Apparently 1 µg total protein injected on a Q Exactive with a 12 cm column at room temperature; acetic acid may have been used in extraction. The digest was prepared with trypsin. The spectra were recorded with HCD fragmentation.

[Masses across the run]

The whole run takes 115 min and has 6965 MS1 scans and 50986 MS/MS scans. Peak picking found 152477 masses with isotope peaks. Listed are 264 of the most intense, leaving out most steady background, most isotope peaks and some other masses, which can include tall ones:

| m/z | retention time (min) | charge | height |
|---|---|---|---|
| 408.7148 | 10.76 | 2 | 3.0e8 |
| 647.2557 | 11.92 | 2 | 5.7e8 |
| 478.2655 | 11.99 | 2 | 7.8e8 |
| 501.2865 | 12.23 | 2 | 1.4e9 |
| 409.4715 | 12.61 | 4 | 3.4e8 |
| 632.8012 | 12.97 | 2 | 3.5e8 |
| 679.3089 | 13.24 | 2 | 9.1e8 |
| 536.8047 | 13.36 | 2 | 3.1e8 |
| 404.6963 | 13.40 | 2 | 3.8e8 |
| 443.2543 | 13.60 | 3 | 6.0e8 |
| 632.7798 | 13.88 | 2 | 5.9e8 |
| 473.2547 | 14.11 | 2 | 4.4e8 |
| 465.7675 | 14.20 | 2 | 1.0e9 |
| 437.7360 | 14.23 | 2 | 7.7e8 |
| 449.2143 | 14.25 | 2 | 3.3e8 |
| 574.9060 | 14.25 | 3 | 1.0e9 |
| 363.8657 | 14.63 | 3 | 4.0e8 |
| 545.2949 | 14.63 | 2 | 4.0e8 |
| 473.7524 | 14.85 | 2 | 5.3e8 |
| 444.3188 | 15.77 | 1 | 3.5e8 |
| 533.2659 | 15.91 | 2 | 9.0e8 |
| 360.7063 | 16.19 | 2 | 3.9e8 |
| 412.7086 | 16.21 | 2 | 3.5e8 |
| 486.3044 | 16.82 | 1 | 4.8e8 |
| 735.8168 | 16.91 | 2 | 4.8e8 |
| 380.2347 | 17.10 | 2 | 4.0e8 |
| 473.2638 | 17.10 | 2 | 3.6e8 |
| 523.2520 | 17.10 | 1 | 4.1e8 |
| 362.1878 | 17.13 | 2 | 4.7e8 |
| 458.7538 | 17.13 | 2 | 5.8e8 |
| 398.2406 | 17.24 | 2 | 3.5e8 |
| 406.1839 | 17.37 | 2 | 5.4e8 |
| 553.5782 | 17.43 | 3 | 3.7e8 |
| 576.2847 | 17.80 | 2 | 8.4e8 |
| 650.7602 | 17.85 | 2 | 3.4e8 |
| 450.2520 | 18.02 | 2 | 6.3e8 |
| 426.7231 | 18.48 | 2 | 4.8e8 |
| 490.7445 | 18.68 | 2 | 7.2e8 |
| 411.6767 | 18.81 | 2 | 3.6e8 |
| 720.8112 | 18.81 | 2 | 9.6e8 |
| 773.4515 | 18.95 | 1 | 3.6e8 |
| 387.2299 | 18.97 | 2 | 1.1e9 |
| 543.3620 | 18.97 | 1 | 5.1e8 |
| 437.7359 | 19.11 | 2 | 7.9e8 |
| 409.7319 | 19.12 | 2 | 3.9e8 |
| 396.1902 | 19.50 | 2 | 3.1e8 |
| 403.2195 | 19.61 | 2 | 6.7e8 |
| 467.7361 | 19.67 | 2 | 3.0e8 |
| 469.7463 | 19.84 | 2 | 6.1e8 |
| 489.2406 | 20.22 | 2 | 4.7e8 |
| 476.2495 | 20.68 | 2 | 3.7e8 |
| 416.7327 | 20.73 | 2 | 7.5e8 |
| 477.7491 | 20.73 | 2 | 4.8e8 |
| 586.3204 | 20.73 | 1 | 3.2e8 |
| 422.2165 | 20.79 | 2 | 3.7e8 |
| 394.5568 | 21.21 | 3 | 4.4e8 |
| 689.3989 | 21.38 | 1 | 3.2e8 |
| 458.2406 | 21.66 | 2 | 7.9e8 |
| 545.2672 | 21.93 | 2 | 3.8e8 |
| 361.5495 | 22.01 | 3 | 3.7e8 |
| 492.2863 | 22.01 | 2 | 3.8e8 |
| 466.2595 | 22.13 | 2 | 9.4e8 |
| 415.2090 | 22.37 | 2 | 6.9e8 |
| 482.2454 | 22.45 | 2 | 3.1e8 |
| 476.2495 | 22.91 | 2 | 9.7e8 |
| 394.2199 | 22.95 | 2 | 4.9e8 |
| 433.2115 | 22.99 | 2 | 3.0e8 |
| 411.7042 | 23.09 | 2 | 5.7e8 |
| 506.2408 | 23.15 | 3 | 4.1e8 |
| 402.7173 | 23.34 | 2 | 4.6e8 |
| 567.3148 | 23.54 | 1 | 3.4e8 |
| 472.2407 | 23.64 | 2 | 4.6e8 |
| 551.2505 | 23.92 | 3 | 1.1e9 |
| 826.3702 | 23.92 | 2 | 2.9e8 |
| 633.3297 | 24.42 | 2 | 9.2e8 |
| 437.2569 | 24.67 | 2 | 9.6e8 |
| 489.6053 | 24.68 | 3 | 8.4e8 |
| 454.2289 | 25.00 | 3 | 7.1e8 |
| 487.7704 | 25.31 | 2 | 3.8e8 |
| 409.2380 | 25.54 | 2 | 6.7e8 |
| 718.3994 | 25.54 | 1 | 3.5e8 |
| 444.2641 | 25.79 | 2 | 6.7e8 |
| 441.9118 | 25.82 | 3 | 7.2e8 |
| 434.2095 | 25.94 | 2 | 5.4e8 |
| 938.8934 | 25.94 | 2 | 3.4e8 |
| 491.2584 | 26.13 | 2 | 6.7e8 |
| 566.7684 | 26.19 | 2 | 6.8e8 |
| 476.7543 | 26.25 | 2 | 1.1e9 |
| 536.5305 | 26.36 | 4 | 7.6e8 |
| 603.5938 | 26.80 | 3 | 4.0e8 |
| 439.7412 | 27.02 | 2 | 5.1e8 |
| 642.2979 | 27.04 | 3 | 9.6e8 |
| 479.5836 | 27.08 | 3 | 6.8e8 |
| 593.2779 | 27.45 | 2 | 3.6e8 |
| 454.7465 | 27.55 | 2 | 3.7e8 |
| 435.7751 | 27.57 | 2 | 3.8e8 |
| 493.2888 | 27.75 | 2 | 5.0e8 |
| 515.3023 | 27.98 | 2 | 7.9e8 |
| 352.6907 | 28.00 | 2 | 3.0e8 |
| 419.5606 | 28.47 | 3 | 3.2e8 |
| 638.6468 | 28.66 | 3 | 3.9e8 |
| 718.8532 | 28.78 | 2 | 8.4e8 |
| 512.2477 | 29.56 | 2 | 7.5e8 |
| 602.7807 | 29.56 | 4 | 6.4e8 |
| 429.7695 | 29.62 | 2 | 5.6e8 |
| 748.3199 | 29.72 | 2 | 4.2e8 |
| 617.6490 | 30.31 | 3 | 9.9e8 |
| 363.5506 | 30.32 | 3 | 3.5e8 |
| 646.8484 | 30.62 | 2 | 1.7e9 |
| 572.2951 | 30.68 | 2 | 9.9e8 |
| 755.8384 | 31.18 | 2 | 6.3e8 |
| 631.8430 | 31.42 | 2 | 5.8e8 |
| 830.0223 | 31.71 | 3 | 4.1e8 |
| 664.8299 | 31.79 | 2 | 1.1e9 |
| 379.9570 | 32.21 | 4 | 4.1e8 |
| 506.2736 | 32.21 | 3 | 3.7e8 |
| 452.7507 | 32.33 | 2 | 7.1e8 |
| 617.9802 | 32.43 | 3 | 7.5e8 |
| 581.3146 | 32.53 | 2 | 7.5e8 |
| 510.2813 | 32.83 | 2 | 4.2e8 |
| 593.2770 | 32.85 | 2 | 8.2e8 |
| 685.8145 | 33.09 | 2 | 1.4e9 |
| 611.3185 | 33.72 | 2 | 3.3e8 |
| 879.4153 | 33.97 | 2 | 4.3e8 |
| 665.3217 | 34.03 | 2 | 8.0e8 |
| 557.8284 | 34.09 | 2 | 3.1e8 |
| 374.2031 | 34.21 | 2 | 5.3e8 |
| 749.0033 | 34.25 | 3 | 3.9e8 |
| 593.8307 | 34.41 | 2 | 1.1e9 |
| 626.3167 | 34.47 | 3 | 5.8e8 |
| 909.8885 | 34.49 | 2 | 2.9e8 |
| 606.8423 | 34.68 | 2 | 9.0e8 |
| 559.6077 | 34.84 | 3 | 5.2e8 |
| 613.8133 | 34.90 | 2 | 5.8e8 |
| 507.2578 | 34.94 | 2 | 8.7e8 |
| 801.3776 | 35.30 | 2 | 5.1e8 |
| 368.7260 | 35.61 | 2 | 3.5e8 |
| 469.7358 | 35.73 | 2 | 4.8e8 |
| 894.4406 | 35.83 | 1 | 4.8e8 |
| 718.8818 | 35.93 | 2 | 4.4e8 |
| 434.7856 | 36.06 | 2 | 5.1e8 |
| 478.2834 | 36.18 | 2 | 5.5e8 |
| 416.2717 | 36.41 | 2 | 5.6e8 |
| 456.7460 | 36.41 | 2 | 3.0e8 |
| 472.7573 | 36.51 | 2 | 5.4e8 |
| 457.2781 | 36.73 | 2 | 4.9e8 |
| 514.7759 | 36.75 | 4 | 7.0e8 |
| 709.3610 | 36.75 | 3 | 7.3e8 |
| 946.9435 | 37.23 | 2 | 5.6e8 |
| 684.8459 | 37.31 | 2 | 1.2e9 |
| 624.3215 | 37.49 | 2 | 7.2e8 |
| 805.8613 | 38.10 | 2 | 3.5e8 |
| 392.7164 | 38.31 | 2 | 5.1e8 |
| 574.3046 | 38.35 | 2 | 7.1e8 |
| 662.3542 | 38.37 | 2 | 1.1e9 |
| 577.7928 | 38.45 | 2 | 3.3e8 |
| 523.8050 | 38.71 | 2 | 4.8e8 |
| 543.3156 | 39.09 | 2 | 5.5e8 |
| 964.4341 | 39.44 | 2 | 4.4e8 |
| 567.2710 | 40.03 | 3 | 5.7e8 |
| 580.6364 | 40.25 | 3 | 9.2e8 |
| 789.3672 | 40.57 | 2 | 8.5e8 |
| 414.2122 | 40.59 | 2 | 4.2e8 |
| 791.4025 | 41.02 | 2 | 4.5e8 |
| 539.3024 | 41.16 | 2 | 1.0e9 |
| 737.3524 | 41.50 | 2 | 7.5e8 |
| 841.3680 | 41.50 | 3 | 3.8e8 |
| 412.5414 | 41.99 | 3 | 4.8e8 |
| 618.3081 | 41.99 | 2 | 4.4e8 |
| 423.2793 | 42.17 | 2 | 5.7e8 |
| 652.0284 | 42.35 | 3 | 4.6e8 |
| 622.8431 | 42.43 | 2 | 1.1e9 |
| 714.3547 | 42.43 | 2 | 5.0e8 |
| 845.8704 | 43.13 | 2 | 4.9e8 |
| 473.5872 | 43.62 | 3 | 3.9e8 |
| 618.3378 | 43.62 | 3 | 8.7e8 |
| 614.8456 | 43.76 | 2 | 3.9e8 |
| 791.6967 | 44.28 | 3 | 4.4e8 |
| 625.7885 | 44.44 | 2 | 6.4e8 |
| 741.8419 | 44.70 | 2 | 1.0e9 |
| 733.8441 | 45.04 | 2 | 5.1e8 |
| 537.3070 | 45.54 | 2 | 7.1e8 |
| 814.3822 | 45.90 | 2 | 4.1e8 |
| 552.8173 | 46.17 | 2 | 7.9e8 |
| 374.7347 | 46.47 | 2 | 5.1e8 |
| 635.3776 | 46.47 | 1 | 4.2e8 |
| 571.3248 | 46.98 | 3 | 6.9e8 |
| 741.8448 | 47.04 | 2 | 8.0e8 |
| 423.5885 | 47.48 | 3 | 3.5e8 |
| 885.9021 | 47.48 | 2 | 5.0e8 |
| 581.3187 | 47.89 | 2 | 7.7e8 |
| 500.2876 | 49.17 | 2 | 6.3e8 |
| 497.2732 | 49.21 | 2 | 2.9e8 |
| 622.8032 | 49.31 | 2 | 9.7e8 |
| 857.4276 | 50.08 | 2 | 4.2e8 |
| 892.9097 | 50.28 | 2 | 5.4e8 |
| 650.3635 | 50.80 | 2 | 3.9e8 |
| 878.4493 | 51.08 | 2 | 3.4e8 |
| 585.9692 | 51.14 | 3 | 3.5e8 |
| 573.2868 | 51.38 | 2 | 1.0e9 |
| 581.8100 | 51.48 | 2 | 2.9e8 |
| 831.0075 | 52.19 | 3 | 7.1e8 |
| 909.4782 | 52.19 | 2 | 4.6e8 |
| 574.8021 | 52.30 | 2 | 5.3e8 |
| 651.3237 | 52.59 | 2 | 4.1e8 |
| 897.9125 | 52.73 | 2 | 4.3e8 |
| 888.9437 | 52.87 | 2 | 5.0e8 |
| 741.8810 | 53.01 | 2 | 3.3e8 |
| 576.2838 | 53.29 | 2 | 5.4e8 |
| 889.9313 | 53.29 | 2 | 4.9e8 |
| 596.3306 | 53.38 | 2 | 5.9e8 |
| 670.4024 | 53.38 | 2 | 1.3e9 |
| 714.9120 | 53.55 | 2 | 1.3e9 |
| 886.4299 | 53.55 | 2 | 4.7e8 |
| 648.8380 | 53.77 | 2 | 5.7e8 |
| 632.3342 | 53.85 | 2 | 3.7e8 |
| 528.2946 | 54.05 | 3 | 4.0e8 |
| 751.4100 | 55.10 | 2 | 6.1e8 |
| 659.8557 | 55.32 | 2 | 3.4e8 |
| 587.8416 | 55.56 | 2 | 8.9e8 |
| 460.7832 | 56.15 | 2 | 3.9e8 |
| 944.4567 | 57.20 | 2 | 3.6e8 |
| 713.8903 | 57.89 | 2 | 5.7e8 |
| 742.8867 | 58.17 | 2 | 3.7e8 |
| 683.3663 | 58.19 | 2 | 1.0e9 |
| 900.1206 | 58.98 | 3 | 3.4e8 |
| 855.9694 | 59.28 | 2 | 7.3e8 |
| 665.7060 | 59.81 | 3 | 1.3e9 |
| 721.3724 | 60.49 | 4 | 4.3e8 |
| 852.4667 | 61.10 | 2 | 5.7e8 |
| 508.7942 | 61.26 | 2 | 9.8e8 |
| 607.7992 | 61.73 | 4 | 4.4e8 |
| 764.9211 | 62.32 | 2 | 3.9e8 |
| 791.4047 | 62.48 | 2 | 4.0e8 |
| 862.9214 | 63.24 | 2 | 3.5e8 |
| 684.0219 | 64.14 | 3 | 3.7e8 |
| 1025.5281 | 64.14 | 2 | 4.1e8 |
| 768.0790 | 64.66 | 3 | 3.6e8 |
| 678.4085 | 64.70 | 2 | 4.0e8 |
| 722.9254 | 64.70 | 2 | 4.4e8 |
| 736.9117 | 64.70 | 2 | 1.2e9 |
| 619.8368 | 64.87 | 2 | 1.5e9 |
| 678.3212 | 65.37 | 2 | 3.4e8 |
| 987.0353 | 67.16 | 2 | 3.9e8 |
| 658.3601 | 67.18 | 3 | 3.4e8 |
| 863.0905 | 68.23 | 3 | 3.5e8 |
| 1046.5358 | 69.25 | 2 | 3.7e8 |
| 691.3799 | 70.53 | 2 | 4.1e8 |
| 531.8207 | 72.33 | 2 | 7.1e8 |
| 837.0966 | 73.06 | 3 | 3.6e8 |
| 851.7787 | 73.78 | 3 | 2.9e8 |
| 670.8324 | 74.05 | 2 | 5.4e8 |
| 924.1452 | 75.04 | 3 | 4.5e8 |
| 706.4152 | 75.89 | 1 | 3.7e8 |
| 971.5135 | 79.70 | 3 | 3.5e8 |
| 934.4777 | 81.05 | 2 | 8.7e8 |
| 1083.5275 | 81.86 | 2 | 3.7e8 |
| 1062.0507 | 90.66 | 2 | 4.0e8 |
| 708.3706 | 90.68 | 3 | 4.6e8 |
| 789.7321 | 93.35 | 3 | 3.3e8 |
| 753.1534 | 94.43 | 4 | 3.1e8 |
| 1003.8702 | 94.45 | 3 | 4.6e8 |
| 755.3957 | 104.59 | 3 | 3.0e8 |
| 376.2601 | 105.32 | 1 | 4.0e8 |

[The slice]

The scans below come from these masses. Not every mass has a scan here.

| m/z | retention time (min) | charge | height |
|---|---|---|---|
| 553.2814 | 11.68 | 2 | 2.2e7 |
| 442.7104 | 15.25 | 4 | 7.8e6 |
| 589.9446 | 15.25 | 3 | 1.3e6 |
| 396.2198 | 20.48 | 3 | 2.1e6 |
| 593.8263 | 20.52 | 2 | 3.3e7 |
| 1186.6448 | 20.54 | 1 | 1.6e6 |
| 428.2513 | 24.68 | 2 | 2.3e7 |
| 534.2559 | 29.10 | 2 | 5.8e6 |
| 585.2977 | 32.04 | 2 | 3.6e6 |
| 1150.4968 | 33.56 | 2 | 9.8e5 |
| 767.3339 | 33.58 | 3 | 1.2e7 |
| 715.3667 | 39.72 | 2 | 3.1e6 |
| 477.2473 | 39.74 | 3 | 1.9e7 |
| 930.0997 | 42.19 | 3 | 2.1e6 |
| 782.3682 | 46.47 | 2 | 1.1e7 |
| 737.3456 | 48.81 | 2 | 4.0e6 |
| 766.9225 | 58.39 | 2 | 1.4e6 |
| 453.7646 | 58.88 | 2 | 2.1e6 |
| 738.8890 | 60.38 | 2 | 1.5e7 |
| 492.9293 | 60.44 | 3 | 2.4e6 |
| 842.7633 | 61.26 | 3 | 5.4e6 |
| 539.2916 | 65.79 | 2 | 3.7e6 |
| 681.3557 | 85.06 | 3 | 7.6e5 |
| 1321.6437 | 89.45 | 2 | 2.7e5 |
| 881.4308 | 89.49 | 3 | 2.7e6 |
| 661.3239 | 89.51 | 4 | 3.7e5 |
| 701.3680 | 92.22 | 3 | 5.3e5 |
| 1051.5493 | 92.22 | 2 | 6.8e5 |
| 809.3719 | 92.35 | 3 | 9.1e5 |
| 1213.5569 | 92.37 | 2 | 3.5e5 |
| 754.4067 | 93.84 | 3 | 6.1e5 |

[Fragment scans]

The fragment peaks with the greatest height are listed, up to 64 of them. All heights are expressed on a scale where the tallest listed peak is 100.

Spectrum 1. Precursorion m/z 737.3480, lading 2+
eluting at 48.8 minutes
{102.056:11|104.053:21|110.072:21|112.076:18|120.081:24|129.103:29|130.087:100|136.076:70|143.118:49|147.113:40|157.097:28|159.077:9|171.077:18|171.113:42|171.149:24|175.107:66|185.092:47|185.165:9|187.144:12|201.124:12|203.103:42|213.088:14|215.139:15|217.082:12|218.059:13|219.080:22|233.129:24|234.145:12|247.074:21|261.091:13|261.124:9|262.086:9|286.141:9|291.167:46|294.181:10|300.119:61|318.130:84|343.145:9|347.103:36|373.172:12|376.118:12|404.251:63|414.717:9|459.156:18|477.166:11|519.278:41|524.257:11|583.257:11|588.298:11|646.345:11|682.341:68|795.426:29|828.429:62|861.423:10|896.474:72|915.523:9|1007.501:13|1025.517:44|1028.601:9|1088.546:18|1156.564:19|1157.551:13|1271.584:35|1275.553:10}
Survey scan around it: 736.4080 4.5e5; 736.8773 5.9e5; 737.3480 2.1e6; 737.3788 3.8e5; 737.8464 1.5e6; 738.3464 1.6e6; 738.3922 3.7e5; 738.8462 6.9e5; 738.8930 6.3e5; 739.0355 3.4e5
Labelled peaks:
imm E: 102.06
imm M: 104.05
y1-H2O: 129.10
y1-NH3: 130.09
imm Y: 136.08
internal LG-CO: 143.12
y1: 147.11
internal LG: 171.11
a2: 175.11
b2-H2O: 185.09
internal TI-CO: 187.14
b2: 203.10
internal TI: 215.14
internal TD: 217.08
internal DM-CO: 219.08
y2: 234.15
internal DM: 247.07
internal ME: 261.09
internal DLG: 286.14
y3: 291.17
b3-H2O: 300.12
b3: 318.13
internal DLGS: 373.17
internal DME: 376.12
y4: 404.25
internal TDME: 477.17
y5: 519.28
y6: 682.34
y7: 795.43
y8: 896.47
y9-H2O: 1007.50
y9: 1025.52
y10: 1156.56
y11: 1271.58
Top hit: TTDMETIYDLGSK
Match confidence: almost certain, 99%
Close rivals: none found

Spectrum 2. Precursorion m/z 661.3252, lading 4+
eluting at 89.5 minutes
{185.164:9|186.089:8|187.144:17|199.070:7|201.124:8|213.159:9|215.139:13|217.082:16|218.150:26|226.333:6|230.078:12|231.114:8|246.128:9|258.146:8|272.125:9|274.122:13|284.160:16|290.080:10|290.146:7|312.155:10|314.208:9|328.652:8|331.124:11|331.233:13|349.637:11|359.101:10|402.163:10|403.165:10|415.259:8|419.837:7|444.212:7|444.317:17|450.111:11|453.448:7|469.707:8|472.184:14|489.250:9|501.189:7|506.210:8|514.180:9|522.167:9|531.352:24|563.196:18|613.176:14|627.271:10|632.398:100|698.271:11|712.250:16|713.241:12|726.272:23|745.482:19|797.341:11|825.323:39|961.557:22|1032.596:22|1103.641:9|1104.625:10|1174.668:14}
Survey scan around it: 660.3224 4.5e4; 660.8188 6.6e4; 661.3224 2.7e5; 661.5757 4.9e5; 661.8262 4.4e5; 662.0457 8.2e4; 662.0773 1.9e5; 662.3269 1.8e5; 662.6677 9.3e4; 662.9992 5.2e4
Labelled peaks:
internal VL-CO: 185.16
internal NA: 186.09
internal LT-CO: 187.14
internal TD-H2O: 199.07
y2-NH3: 201.12
internal VL: 213.16
internal LT: 215.14
internal TD: 217.08
y2: 218.15
internal DN: 230.08
a2: 246.13
internal AEA: 272.13
b2: 274.12
internal C[Carbamidomethyl]E: 290.08
y3-NH3: 314.21
internal TDN: 331.12
y3: 331.23
internal TDNA: 402.16
b3: 403.17
y8-NH3^2+: 415.26
internal LTDN: 444.21
y4: 444.32
internal C[Carbamidomethyl]EC[Carbamidomethyl]: 450.11
y5: 531.35
b4: 563.20
internal C[Carbamidomethyl]EC[Carbamidomethyl]Y: 613.18
y6: 632.40
y7: 745.48
b6: 825.32
y9: 961.56
y10: 1032.60
y11: 1103.64
y12: 1174.67
Top hit: IC[Carbamidomethyl]EC[Carbamidomethyl]YVLTDNAEAAADTITSLIAK
Match confidence: almost certain, 99%
Close rivals: none found

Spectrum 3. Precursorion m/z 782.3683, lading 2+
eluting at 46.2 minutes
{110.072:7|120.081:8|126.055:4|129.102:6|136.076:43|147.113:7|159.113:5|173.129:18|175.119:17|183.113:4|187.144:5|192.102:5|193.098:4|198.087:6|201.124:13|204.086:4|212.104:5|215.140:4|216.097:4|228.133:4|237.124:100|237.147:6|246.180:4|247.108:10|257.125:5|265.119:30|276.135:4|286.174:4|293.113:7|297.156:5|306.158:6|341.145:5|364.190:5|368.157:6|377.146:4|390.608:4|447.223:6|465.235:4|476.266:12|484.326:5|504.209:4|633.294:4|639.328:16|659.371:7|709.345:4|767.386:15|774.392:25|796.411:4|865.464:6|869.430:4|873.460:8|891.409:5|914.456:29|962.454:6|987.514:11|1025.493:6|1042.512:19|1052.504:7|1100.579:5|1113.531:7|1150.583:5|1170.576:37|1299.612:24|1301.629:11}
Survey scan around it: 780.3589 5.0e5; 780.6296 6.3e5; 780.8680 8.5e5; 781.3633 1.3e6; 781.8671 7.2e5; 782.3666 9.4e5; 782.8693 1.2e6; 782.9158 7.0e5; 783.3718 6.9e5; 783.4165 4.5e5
Labelled peaks:
imm F: 120.08
imm Y: 136.08
y1: 175.12
a2: 237.12
b2-H2O: 247.11
internal GAQ: 257.13
b2: 265.12
internal QF: 276.14
internal YE: 293.11
y2: 306.16
y4: 476.27
b5-H2O: 504.21
y5: 639.33
y6: 767.39
y7: 914.46
y8-NH3: 1025.49
y8: 1042.51
y10: 1170.58
y11: 1299.61
Top hit: TYEGAQFQYGIMR
Match confidence: almost certain, 99%
Close rivals: none found

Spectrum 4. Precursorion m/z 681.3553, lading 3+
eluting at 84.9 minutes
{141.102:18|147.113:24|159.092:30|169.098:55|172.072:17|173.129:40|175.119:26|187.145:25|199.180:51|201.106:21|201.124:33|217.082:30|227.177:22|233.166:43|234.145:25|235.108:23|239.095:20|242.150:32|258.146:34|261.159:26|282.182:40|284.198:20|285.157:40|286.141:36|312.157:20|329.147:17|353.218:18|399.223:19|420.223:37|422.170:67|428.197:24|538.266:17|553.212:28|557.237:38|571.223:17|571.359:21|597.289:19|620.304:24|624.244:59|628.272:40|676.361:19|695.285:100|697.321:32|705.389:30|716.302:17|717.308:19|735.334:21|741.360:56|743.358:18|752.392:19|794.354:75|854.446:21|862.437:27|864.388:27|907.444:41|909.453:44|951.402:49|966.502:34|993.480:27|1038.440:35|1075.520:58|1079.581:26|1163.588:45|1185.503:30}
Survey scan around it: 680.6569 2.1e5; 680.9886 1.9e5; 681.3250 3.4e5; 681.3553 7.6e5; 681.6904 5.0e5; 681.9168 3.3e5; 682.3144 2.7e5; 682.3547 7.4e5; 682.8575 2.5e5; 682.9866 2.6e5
Labelled peaks:
y1: 147.11
a2: 199.18
b2: 227.18
internal VAA: 242.15
internal ALP: 282.18
internal AIV: 284.20
internal AQE: 329.15
internal ALPA: 353.22
y3: 422.17
internal PMAQ: 428.20
y10^2+: 538.27
y4: 553.21
internal PMAQE: 557.24
y5: 624.24
internal PMAQEA: 628.27
y6: 695.29
y7: 794.35
b8: 854.45
y8: 907.44
y10: 1075.52
Top hit: LLPMAQEALPAIVAAMC[Carbamidomethyl]DK
Match confidence: almost certain, 99%
Close rivals: none found

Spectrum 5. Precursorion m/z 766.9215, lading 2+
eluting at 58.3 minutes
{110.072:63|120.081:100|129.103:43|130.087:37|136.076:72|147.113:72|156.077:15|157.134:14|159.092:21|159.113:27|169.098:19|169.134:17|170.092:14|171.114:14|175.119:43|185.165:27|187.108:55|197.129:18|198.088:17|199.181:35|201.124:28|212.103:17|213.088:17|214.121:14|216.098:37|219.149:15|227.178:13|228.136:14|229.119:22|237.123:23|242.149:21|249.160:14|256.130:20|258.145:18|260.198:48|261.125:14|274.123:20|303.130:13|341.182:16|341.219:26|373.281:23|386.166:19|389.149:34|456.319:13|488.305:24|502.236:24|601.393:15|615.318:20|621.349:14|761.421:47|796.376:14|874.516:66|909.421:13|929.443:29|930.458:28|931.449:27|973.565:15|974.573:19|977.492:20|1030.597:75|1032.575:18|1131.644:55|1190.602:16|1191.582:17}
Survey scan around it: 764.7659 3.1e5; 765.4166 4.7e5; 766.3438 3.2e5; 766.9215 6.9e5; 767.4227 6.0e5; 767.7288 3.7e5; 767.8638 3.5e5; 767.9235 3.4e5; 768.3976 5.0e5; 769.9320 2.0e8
Labelled peaks:
y1-H2O: 129.10
y1-NH3: 130.09
y1: 147.11
a2: 159.11
b2-H2O: 169.10
b2: 187.11
b3-H2O: 256.13
internal TGV: 258.15
y2: 260.20
internal SSQ: 303.13
y3: 373.28
internal C[Carbamidomethyl]LD: 389.15
y4: 488.31
internal IC[Carbamidomethyl]LD: 502.24
y5: 601.39
y11-H2O^2+: 621.35
y6: 761.42
y7: 874.52
y8: 973.57
y9: 1030.60
y10: 1131.64
Top hit: VSSQTGVIC[Carbamidomethyl]LDILK
Match confidence: almost certain, 99%
Close rivals: none found

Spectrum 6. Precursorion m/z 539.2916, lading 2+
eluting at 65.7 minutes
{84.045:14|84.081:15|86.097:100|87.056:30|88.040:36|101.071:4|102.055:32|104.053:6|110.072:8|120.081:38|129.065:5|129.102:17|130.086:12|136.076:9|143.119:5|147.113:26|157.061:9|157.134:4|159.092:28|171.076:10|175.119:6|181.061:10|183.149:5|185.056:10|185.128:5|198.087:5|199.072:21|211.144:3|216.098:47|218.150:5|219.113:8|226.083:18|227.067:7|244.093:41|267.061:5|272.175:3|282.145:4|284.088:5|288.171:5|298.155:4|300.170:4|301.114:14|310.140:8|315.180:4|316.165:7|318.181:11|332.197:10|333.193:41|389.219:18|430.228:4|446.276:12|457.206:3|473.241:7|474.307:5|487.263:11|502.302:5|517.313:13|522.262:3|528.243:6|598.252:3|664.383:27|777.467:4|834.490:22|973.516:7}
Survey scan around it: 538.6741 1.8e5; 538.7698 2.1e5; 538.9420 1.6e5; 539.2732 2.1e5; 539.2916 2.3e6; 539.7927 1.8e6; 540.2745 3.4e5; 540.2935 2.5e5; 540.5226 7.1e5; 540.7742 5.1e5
Labelled peaks:
imm E-H2O: 84.05
imm K-NH3: 84.08
imm L/I: 86.10
a1: 87.06
imm E: 102.06
imm F: 120.08
y1-H2O: 129.10
y1-NH3: 130.09
y1: 147.11
internal AL-CO: 157.13
imm W: 159.09
internal AL: 185.13
a2: 216.10
internal FA: 219.11
b2-H2O: 226.08
b2-NH3: 227.07
b2: 244.09
internal LW-CO: 272.18
b3-NH3: 284.09
internal LW: 300.17
b3: 301.11
y2-H2O: 315.18
y2-NH3: 316.17
internal GIF: 318.18
internal IFA: 332.20
y2: 333.19
internal GIFA: 389.22
y3: 446.28
y4: 517.31
y5: 664.38
y6: 777.47
y7: 834.49
Top hit: NEGIFALWK
Match confidence: almost certain, 99%
Close rivals: none found

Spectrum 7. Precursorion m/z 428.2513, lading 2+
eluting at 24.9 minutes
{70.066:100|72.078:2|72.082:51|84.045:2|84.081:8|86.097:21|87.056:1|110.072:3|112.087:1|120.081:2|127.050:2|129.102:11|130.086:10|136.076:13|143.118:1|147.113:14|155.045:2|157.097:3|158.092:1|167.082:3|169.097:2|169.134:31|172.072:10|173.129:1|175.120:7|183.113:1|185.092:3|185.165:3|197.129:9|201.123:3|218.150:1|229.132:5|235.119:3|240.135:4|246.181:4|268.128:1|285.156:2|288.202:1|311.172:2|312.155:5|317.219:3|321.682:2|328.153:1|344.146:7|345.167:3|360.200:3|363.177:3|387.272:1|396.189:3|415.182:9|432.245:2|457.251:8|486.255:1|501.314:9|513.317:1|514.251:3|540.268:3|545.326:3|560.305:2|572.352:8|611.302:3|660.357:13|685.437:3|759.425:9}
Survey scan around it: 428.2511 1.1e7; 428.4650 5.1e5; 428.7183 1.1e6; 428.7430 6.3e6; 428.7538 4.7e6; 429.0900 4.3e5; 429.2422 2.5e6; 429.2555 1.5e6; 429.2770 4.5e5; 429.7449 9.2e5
Labelled peaks: -
Top hit: not identified
Seems to contain ions of: GNLANVIR [z=2] - b2 172.07, y1 175.12, b3 285.16, y2 288.20, y3 387.27, y4 501.31, y5 572.35, y6 685.44

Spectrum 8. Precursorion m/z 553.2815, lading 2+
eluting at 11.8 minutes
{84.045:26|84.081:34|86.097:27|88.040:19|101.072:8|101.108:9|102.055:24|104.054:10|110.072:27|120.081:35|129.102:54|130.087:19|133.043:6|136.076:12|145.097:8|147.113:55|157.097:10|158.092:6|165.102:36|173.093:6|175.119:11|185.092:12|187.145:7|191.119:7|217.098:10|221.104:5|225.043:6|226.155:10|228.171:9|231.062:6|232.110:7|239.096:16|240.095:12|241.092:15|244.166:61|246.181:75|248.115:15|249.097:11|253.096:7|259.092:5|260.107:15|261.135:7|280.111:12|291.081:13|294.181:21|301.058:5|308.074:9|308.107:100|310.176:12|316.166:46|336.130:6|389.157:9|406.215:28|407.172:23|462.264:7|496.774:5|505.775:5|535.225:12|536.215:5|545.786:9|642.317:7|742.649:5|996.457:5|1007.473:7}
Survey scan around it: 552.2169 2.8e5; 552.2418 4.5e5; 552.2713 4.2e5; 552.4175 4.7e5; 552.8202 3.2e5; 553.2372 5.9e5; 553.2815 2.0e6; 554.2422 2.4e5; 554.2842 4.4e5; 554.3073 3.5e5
Labelled peaks: -
Top hit: not identified

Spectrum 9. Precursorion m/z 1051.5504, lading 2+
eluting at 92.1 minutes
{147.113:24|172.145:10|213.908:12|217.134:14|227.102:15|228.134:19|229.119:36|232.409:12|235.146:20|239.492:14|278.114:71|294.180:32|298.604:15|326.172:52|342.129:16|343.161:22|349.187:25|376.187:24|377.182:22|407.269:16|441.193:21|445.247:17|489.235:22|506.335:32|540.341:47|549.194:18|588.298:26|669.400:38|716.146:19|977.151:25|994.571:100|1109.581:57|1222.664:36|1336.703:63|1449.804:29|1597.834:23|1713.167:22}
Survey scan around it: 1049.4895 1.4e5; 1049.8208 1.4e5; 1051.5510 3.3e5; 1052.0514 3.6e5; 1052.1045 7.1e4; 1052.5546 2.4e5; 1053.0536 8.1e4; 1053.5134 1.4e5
Labelled peaks:
y1: 147.11
internal PE: 227.10
internal LN: 228.13
internal VE: 229.12
b3: 278.11
y2: 294.18
internal LDP: 326.17
internal DPE: 342.13
internal NLD: 343.16
a4: 349.19
internal VEF: 376.19
b4: 377.18
y3: 407.27
internal PEVY: 489.24
y4: 506.34
y5: 669.40
y8: 994.57
y9: 1109.58
y10: 1222.66
y11: 1336.70
y12: 1449.80
Top hit: GGYVEFLNLDPEVYVLFK
Match confidence: almost certain, 99%
Close rivals: none found

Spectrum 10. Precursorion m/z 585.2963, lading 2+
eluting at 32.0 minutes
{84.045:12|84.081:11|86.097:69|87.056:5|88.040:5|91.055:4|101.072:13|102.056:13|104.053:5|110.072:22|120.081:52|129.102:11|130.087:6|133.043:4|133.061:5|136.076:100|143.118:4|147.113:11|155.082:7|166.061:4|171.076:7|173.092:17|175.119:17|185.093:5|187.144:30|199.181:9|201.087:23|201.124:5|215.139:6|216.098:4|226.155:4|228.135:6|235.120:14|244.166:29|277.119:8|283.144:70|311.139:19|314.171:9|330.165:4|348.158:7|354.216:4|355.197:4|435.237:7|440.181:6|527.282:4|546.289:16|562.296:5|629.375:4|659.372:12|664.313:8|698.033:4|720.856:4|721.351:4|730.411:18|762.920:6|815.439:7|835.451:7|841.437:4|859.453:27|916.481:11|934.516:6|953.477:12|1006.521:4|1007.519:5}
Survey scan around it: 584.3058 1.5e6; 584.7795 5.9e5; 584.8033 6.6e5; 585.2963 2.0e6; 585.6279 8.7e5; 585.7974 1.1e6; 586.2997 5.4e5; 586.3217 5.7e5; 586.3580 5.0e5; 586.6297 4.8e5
Labelled peaks:
imm E-H2O: 84.05
imm K-NH3: 84.08
imm L/I: 86.10
imm Q: 101.07
imm E: 102.06
imm F: 120.08
y1-H2O: 129.10
y1-NH3: 130.09
imm Y: 136.08
y1: 147.11
internal EA-CO: 173.09
internal EA: 201.09
internal LS: 201.12
internal SQ: 216.10
y2-H2O: 226.16
y2: 244.17
internal FE: 277.12
a2: 283.14
b2: 311.14
internal EAL: 314.17
internal FEA: 348.16
y3-H2O: 354.22
y3-NH3: 355.20
b3: 440.18
y5: 546.29
y6: 659.37
y7: 730.41
y8-H2O: 841.44
y8: 859.45
y9: 1006.52
y9 iso1: 1007.52
Top hit: YFEALSSQPK
Match confidence: almost certain, 99%
Close rivals: none found

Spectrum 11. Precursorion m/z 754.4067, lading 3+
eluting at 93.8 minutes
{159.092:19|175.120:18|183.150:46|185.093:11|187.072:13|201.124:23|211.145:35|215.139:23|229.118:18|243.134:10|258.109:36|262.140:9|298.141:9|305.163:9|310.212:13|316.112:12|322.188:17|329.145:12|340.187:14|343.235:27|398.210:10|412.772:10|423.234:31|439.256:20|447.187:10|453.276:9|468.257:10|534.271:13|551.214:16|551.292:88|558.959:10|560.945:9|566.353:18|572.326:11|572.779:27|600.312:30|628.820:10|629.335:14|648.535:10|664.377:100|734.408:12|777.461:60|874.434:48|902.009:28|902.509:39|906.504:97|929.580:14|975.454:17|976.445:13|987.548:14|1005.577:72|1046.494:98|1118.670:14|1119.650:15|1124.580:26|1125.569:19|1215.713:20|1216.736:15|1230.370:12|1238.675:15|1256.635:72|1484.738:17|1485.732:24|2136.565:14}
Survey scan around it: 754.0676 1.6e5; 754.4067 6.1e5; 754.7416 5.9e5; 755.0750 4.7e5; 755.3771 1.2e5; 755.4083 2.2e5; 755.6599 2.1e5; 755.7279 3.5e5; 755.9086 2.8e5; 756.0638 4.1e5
Labelled peaks:
y1: 175.12
internal PL-CO: 183.15
b2-H2O: 185.09
internal VE-CO: 201.12
internal PL: 211.15
internal TL: 215.14
internal VE: 229.12
internal EL: 243.13
y2-NH3: 305.16
internal PLV: 310.21
y2: 322.19
b6-H2O^2+: 340.19
y3: 423.23
internal PLVE: 439.26
internal PDYA: 447.19
y4-NH3: 534.27
y4: 551.29
b5: 600.31
b11^2+: 628.82
y5: 664.38
y6: 777.46
y7: 906.50
b8: 975.45
y8-H2O: 987.55
y8: 1005.58
b9: 1046.49
y9: 1118.67
y10: 1215.71
b11: 1256.64
b13: 1484.74
b13 iso1: 1485.73
Top hit: TTLFHPDYAPLVELLQTFR
Match confidence: almost certain, 99%
Close rivals: none found

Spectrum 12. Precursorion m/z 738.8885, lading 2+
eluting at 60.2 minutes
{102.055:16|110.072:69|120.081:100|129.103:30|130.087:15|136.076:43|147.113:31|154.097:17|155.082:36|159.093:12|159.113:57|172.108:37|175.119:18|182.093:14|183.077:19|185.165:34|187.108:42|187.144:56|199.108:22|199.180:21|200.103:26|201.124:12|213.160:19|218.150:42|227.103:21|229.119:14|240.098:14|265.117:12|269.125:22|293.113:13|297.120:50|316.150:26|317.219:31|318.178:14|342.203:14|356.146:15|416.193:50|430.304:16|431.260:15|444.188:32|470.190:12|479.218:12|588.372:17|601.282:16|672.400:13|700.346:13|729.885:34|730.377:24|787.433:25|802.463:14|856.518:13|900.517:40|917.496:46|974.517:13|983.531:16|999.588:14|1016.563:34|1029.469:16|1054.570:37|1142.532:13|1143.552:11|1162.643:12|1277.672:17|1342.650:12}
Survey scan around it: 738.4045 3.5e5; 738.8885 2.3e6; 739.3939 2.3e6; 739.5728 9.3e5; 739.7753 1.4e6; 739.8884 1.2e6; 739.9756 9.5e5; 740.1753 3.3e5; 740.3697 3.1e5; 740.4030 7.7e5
Labelled peaks:
imm F: 120.08
y1-H2O: 129.10
y1-NH3: 130.09
y1: 147.11
a2: 172.11
b2-H2O: 182.09
b2-NH3: 183.08
internal LV-CO: 185.17
b2: 200.10
y2-NH3: 201.12
internal LV: 213.16
y2: 218.15
b3-NH3: 240.10
b4-NH3: 297.12
y3: 317.22
y4: 430.30
b5-NH3: 444.19
y6: 588.37
prec-H2O^2+: 729.89
prec-NH3^2+: 730.38
y8: 802.46
y9: 917.50
y10: 1016.56
b11-H2O: 1029.47
y13: 1277.67
Top hit: QAGGFVDDVSALVAK
Match confidence: almost certain, 99%
Close rivals: none found
Another precursor seems to contribute: SVEYVLDLQLGGGK [z=2] - b2 187.11, b3 316.15, y4 318.18, y5 431.26, b4 479.22, y8 787.43, y9 900.52, y10 999.59, y11 1162.64

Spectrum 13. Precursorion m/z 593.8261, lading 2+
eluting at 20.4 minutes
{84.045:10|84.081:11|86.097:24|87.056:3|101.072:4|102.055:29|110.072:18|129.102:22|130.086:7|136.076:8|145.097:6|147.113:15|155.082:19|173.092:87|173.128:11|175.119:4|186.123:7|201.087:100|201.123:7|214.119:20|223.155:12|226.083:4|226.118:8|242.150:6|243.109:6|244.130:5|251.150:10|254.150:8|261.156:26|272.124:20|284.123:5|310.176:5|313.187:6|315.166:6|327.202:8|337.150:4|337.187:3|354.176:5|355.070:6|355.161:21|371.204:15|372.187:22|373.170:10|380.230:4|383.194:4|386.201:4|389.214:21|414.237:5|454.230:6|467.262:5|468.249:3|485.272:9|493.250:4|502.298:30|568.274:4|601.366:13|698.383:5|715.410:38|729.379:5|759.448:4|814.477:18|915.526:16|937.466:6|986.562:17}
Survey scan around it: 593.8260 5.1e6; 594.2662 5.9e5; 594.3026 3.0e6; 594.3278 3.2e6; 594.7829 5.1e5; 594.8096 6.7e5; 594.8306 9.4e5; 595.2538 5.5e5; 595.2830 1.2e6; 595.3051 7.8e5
Labelled peaks:
imm E-H2O: 84.05
imm K-NH3: 84.08
imm L/I: 86.10
imm N: 87.06
imm Q: 101.07
imm E: 102.06
y1-H2O: 129.10
y1-NH3: 130.09
y1: 147.11
a2: 173.09
internal TV-CO: 173.13
internal VN-CO: 186.12
b2: 201.09
internal TV: 201.12
internal VN: 214.12
internal IQ: 242.15
internal QN: 243.11
a3: 244.13
y2: 261.16
b3: 272.12
internal VNV: 313.19
internal TVN: 315.17
internal NVI: 327.20
b4-H2O: 355.16
y3-H2O: 371.20
y3-NH3: 372.19
b4: 373.17
internal ATVN: 386.20
y3: 389.21
internal TVNV: 414.24
b5-H2O: 454.23
y4-NH3: 485.27
y4: 502.30
b6-H2O: 568.27
y5: 601.37
y6-NH3: 698.38
y6: 715.41
y7: 814.48
y8: 915.53
y9: 986.56
Top hit: AEATVNVIQNK
Match confidence: almost certain, 99%
Close rivals: none found

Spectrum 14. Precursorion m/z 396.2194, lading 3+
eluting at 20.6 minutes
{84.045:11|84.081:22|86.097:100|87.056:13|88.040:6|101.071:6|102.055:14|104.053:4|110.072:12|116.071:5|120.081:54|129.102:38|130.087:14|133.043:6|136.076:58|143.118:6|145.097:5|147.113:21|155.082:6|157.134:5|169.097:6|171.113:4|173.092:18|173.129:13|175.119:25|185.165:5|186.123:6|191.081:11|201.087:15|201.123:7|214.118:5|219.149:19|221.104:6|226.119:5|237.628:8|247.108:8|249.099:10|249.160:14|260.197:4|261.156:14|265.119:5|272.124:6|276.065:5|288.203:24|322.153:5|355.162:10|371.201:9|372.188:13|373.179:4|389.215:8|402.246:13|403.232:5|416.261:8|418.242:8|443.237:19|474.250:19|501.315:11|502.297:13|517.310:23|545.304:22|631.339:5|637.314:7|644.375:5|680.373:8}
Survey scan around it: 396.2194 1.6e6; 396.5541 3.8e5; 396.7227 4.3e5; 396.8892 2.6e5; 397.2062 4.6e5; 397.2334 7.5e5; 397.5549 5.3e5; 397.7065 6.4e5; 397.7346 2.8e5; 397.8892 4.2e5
Same neutral mass as scan 13, in a different charge state and at about the same time. The peaks in common include that scan's b2, b3, y1, y2, y3 and y4.
Labelled peaks:
imm E-H2O: 84.05
imm K-NH3: 84.08
imm L/I: 86.10
imm N: 87.06
imm Q: 101.07
imm E: 102.06
y1-H2O: 129.10
y1-NH3: 130.09
y1: 147.11
a2: 173.09
b2: 201.09
y2: 261.16
b3: 272.12
b4-H2O: 355.16
y3-NH3: 372.19
y3: 389.22
y4: 502.30
Top hit: AEATVNVIQNK
Match confidence: almost certain, 99%
Close rivals: none found

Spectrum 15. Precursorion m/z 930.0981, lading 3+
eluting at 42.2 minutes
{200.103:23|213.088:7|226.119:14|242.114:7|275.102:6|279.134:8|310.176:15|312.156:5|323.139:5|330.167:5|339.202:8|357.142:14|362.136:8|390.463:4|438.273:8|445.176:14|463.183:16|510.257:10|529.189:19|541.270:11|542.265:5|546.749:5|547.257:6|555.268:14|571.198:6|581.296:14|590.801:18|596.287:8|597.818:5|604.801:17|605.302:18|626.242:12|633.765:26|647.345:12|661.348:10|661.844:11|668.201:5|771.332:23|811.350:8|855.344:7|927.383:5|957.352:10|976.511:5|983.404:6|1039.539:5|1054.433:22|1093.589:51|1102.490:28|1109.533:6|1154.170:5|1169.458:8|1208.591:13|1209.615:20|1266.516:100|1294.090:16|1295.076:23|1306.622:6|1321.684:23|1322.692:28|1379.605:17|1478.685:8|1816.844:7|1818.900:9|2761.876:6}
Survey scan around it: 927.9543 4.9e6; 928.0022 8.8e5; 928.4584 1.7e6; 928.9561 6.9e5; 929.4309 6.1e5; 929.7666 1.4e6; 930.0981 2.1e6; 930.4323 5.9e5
Labelled peaks:
b2: 200.10
internal PGS: 242.11
y2: 310.18
internal PQL: 339.20
internal PGSD: 357.14
internal PQLV: 438.27
y4: 510.26
internal PGSDGD: 529.19
internal PDAGDD: 571.20
y5: 581.30
y12^2+: 633.77
y7: 811.35
y9: 983.40
y10: 1054.43
y11: 1169.46
y12: 1266.52
y25^2+: 1294.09
y13: 1379.61
y14: 1478.69
y17: 1816.84
Top hit: AQPGSDGDNKPQLVIPDAGDDDAAEYK via the M+2 peak
Match confidence: highly likely, 85%
Close rivals: something else, less likely, 15%

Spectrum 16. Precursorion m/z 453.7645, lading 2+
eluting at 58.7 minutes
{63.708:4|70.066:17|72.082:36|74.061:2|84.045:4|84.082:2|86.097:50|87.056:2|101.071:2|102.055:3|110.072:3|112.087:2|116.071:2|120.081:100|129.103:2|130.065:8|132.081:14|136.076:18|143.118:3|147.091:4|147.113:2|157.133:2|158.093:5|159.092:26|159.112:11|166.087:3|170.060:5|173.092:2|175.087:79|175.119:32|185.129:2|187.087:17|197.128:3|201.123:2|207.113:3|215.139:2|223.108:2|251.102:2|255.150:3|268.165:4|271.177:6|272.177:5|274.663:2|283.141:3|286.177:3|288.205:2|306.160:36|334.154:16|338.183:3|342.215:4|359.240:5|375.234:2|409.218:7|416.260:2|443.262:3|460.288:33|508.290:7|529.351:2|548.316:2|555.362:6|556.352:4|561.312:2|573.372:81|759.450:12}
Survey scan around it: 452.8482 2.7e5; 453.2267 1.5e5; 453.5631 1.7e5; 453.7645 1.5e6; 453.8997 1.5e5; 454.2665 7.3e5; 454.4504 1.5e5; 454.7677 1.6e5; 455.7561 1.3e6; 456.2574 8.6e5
Labelled peaks:
imm T: 74.06
imm L/I: 86.10
imm R-NH3: 112.09
imm F: 120.08
internal AL-CO: 157.13
y1-NH3: 158.09
imm W: 159.09
internal TA: 173.09
y1: 175.12
internal AL: 185.13
internal LT-H2O: 197.13
internal LT: 215.14
internal LTA-H2O: 268.17
y2-NH3: 271.18
internal LTA: 286.18
y2: 288.21
a2: 306.16
b2: 334.15
y3-NH3: 342.22
y3: 359.24
y4-NH3: 443.26
y4: 460.29
y5-H2O: 555.36
y5: 573.37
y6: 759.45
Top hit: FWLTALR
Match confidence: almost certain, 99%
Close rivals: none found

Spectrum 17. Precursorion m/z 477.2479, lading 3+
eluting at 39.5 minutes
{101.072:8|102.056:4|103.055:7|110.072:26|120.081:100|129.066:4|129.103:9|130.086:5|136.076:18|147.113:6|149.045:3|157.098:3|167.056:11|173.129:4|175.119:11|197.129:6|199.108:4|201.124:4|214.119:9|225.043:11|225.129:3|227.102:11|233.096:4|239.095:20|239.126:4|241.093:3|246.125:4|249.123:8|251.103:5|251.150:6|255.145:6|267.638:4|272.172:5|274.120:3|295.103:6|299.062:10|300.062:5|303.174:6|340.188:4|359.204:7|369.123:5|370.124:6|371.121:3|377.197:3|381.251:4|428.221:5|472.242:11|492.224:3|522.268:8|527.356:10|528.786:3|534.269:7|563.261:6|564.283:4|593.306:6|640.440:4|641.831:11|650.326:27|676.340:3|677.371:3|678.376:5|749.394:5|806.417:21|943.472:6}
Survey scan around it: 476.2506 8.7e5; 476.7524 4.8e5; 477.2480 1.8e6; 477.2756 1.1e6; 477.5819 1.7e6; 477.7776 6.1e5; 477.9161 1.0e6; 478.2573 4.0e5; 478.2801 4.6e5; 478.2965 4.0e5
Labelled peaks:
internal GA-CO: 101.07
imm E: 102.06
imm H: 110.07
imm F: 120.08
internal GA: 129.07
internal GV-CO: 129.10
imm Y: 136.08
internal GV: 157.10
y1: 175.12
internal PE-CO: 199.11
internal GVG: 214.12
internal PE: 227.10
internal YS: 251.10
internal LH: 251.15
y2-NH3: 255.15
y2: 272.17
internal PEL: 340.19
y3: 359.20
y12^3+: 428.22
y9^2+: 472.24
y4: 522.27
y10^2+: 528.79
internal PELHG: 534.27
y5: 593.31
y12^2+: 641.83
y6: 650.33
y7: 749.39
y8: 806.42
y9: 943.47
Top hit: FPELHGVGAYSPR
Match confidence: almost certain, 99%
Close rivals: none found

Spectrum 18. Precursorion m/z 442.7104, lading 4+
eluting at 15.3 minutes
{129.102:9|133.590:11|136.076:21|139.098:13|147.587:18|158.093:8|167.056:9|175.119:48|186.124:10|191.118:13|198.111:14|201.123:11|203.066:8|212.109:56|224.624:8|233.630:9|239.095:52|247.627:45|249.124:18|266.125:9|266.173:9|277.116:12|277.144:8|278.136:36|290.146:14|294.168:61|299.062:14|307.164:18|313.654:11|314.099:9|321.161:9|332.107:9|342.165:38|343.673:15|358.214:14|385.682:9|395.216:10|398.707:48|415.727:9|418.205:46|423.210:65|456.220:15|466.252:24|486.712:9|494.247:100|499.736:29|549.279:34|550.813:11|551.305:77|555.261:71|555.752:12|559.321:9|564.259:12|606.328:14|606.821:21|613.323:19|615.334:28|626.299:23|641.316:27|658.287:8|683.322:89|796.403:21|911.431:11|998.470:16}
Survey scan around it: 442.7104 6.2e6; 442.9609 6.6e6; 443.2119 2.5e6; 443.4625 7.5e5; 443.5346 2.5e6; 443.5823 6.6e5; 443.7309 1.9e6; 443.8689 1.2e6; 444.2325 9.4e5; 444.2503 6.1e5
Labelled peaks:
b2^2+: 147.59
y1-NH3: 158.09
y1: 175.12
internal SD: 203.07
b3^2+: 212.11
b4^2+: 247.63
internal FE-CO: 249.12
internal HQ: 266.13
a2: 266.17
internal FE: 277.12
b2-NH3: 277.14
y4^2+: 278.14
y2: 290.15
b2: 294.17
y5^2+: 313.65
internal ESD-H2O: 314.10
b5^2+: 321.16
internal ESD: 332.11
y6^2+: 342.17
b6^2+: 385.68
a3: 395.22
y7^2+: 398.71
y3: 418.21
b3: 423.21
y8^2+: 456.22
a4: 466.25
b8^2+: 486.71
b4: 494.25
y9^2+: 499.74
y4: 555.26
y10^2+: 564.26
a5: 613.32
y5: 626.30
b5: 641.32
y6: 683.32
y7: 796.40
y8: 911.43
y9: 998.47
Top hit: RHEAFESDLGAHQDR
Match confidence: almost certain, 99%
Close rivals: none found

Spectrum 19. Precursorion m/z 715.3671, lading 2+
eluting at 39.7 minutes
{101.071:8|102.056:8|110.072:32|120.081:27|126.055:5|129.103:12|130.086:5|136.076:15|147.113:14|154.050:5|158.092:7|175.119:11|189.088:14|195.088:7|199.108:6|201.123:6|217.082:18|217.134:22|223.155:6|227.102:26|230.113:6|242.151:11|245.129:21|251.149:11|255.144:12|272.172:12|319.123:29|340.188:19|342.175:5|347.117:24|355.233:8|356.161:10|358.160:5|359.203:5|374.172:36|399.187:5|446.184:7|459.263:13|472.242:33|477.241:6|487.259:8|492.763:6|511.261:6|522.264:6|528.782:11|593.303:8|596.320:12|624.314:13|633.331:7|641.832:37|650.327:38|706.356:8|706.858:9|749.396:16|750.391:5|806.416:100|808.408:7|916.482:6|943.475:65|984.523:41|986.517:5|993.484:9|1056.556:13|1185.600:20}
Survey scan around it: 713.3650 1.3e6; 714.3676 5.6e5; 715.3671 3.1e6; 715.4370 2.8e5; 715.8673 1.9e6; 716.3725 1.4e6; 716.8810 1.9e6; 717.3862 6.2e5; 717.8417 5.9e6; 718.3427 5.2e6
The same neutral mass as scan 17, at another charge and at about the same time. The peaks in common include that scan's y5, y6, y7, y8, y9, y9^2+, y10^2+ and y12^2+.
Labelled peaks:
imm E: 102.06
imm H: 110.07
imm F: 120.08
imm Y: 136.08
y1-NH3: 158.09
y1: 175.12
internal HG: 195.09
internal PE-CO: 199.11
a2: 217.13
internal LH-CO: 223.16
internal PE: 227.10
b2: 245.13
internal LH: 251.15
y2-NH3: 255.14
y2: 272.17
internal PEL: 340.19
y3-NH3: 342.18
b3-H2O: 356.16
y3: 359.20
b3: 374.17
a4: 459.26
y9^2+: 472.24
b4: 487.26
y4: 522.26
y10^2+: 528.78
y5: 593.30
a5: 596.32
b5: 624.31
internal PELHGV: 633.33
y12^2+: 641.83
y6: 650.33
prec-H2O^2+: 706.36
prec-NH3^2+: 706.86
y7: 749.40
y8: 806.42
y9: 943.48
y10: 1056.56
y11: 1185.60
Top hit: FPELHGVGAYSPR
Match confidence: almost certain, 99%
Close rivals: none found

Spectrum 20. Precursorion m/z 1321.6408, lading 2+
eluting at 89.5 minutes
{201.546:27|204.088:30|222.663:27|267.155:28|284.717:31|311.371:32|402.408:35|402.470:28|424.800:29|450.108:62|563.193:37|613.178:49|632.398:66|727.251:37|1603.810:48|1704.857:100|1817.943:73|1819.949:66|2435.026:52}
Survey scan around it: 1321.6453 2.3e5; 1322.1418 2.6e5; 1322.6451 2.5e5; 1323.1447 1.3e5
Labelled peaks:
internal C[Carbamidomethyl]EC[Carbamidomethyl]: 450.11
b4: 563.19
y6: 632.40
y16: 1603.81
y17: 1704.86
y18: 1817.94
Top hit: IC[Carbamidomethyl]EC[Carbamidomethyl]YVLTDNAEAAADTITSLIAK
Match confidence: about even, 60%
Close rivals: something else, about even, 40%

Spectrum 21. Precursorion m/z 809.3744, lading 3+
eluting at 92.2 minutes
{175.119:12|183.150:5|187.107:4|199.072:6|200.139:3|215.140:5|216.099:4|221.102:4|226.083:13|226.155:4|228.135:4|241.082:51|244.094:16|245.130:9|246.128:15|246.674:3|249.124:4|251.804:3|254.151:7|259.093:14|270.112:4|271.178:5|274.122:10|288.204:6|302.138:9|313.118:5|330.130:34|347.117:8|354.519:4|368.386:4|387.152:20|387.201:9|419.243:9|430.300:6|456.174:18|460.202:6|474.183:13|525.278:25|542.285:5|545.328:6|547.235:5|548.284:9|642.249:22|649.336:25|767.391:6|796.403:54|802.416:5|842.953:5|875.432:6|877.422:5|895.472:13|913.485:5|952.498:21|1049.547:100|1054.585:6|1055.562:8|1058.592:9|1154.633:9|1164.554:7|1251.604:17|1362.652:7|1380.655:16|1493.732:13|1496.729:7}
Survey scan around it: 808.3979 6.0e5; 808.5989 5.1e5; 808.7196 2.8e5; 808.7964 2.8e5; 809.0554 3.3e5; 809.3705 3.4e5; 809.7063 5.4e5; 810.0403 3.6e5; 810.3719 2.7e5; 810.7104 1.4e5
Labelled peaks:
y1: 175.12
internal AGS: 216.10
b2-H2O: 241.08
internal DAG: 244.09
internal ML: 245.13
internal C[Carbamidomethyl]L-CO: 246.13
internal FT: 249.12
internal PGV: 254.15
b2: 259.09
y2-NH3: 271.18
internal C[Carbamidomethyl]L: 274.12
y2: 288.20
a3: 302.14
b3: 330.13
internal WC[Carbamidomethyl]: 347.12
b4: 387.15
y3: 419.24
b5-H2O: 456.17
internal WC[Carbamidomethyl]L: 460.20
b5: 474.18
y9^2+: 525.28
internal SWC[Carbamidomethyl]L: 547.24
y4: 548.28
b6-H2O: 642.25
y5: 649.34
y6: 796.40
y7: 895.47
y8: 952.50
y9: 1049.55
y11: 1251.60
y12: 1380.66
y13: 1493.73
Top hit: [Acetyl]-TDAGSWC[Carbamidomethyl]LIESDPGVFTEMLR
Match confidence: almost certain, 99%
Close rivals: none found

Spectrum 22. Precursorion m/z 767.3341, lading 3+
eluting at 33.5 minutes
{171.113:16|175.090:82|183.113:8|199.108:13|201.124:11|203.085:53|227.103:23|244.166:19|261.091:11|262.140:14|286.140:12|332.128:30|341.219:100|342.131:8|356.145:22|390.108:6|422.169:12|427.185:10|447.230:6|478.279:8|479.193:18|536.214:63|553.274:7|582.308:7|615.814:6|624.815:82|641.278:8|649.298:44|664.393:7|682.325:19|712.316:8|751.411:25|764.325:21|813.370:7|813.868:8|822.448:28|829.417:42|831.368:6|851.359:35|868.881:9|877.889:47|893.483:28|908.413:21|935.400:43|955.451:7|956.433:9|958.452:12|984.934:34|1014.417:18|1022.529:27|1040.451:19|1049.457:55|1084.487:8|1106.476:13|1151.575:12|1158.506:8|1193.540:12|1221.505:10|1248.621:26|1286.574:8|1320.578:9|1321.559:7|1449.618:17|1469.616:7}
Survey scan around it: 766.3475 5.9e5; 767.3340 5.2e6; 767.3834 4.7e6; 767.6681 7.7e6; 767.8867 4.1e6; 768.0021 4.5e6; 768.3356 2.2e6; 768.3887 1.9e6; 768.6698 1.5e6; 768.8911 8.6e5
Labelled peaks:
a2: 175.09
internal PT: 199.11
b2: 203.09
internal ME: 261.09
y2: 262.14
b3: 332.13
internal GGC[Carbamidomethyl]D: 390.11
y3: 422.17
y4: 479.19
y5: 536.21
y6: 649.30
y7: 764.33
y14^2+: 813.37
y14^2+ iso1: 813.87
b7: 831.37
y8: 851.36
y15-H2O^2+: 868.88
y15^2+: 877.89
y16^2+: 935.40
y17^2+: 984.93
y9: 1014.42
y18-H2O^2+: 1040.45
y18^2+: 1049.46
b10: 1158.51
b11: 1286.57
y13: 1469.62
Top hit: AMEVDERPTEQYSDIGGC[Carbamidomethyl]DK
Match confidence: almost certain, 99%
Close rivals: none found
Another precursor seems to contribute: GLDPEEAASSVHPPK [z=2] - b2 171.11, y2 244.17, b3 286.14, y3 341.22, y4 478.28, b6 641.28, b7 712.32, y7 751.41, y8 822.45, y9 893.48, y10 1022.53, y11 1151.58, b12 1193.54, y12 1248.62

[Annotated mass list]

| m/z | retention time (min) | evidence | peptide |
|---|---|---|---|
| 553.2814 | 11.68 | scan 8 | unlabelled |
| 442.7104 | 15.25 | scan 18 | RHEAFESDLGAHQDR |
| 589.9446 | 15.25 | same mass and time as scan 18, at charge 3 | RHEAFESDLGAHQDR |
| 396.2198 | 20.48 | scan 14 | AEATVNVIQNK |
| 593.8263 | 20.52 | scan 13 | AEATVNVIQNK |
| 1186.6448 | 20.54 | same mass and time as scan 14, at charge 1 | AEATVNVIQNK |
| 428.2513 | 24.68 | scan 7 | unlabelled |
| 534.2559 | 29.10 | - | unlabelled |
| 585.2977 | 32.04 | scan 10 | YFEALSSQPK |
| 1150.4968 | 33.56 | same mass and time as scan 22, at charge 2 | AMEVDERPTEQYSDIGGC[Carbamidomethyl]DK |
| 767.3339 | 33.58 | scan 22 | AMEVDERPTEQYSDIGGC[Carbamidomethyl]DK |
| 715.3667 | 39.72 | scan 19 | FPELHGVGAYSPR |
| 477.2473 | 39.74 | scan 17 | FPELHGVGAYSPR |
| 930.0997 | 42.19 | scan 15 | AQPGSDGDNKPQLVIPDAGDDDAAEYK via the M+2 peak |
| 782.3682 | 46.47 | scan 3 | TYEGAQFQYGIMR |
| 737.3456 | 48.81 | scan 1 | TTDMETIYDLGSK |
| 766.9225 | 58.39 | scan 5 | VSSQTGVIC[Carbamidomethyl]LDILK |
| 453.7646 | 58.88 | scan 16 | FWLTALR |
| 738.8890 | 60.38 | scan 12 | QAGGFVDDVSALVAK |
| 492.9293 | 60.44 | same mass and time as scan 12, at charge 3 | QAGGFVDDVSALVAK |
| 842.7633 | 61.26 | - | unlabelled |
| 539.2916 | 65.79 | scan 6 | NEGIFALWK |
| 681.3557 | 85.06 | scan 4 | LLPMAQEALPAIVAAMC[Carbamidomethyl]DK |
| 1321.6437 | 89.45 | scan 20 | IC[Carbamidomethyl]EC[Carbamidomethyl]YVLTDNAEAAADTITSLIAK (uncertain) |
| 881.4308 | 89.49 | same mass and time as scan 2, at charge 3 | IC[Carbamidomethyl]EC[Carbamidomethyl]YVLTDNAEAAADTITSLIAK |
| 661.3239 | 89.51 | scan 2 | IC[Carbamidomethyl]EC[Carbamidomethyl]YVLTDNAEAAADTITSLIAK |
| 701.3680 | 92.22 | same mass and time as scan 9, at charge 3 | GGYVEFLNLDPEVYVLFK |
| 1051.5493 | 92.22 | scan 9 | GGYVEFLNLDPEVYVLFK |
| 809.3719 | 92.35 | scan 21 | [Acetyl]-TDAGSWC[Carbamidomethyl]LIESDPGVFTEMLR |
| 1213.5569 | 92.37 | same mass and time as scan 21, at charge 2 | [Acetyl]-TDAGSWC[Carbamidomethyl]LIESDPGVFTEMLR |
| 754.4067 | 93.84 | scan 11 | TTLFHPDYAPLVELLQTFR |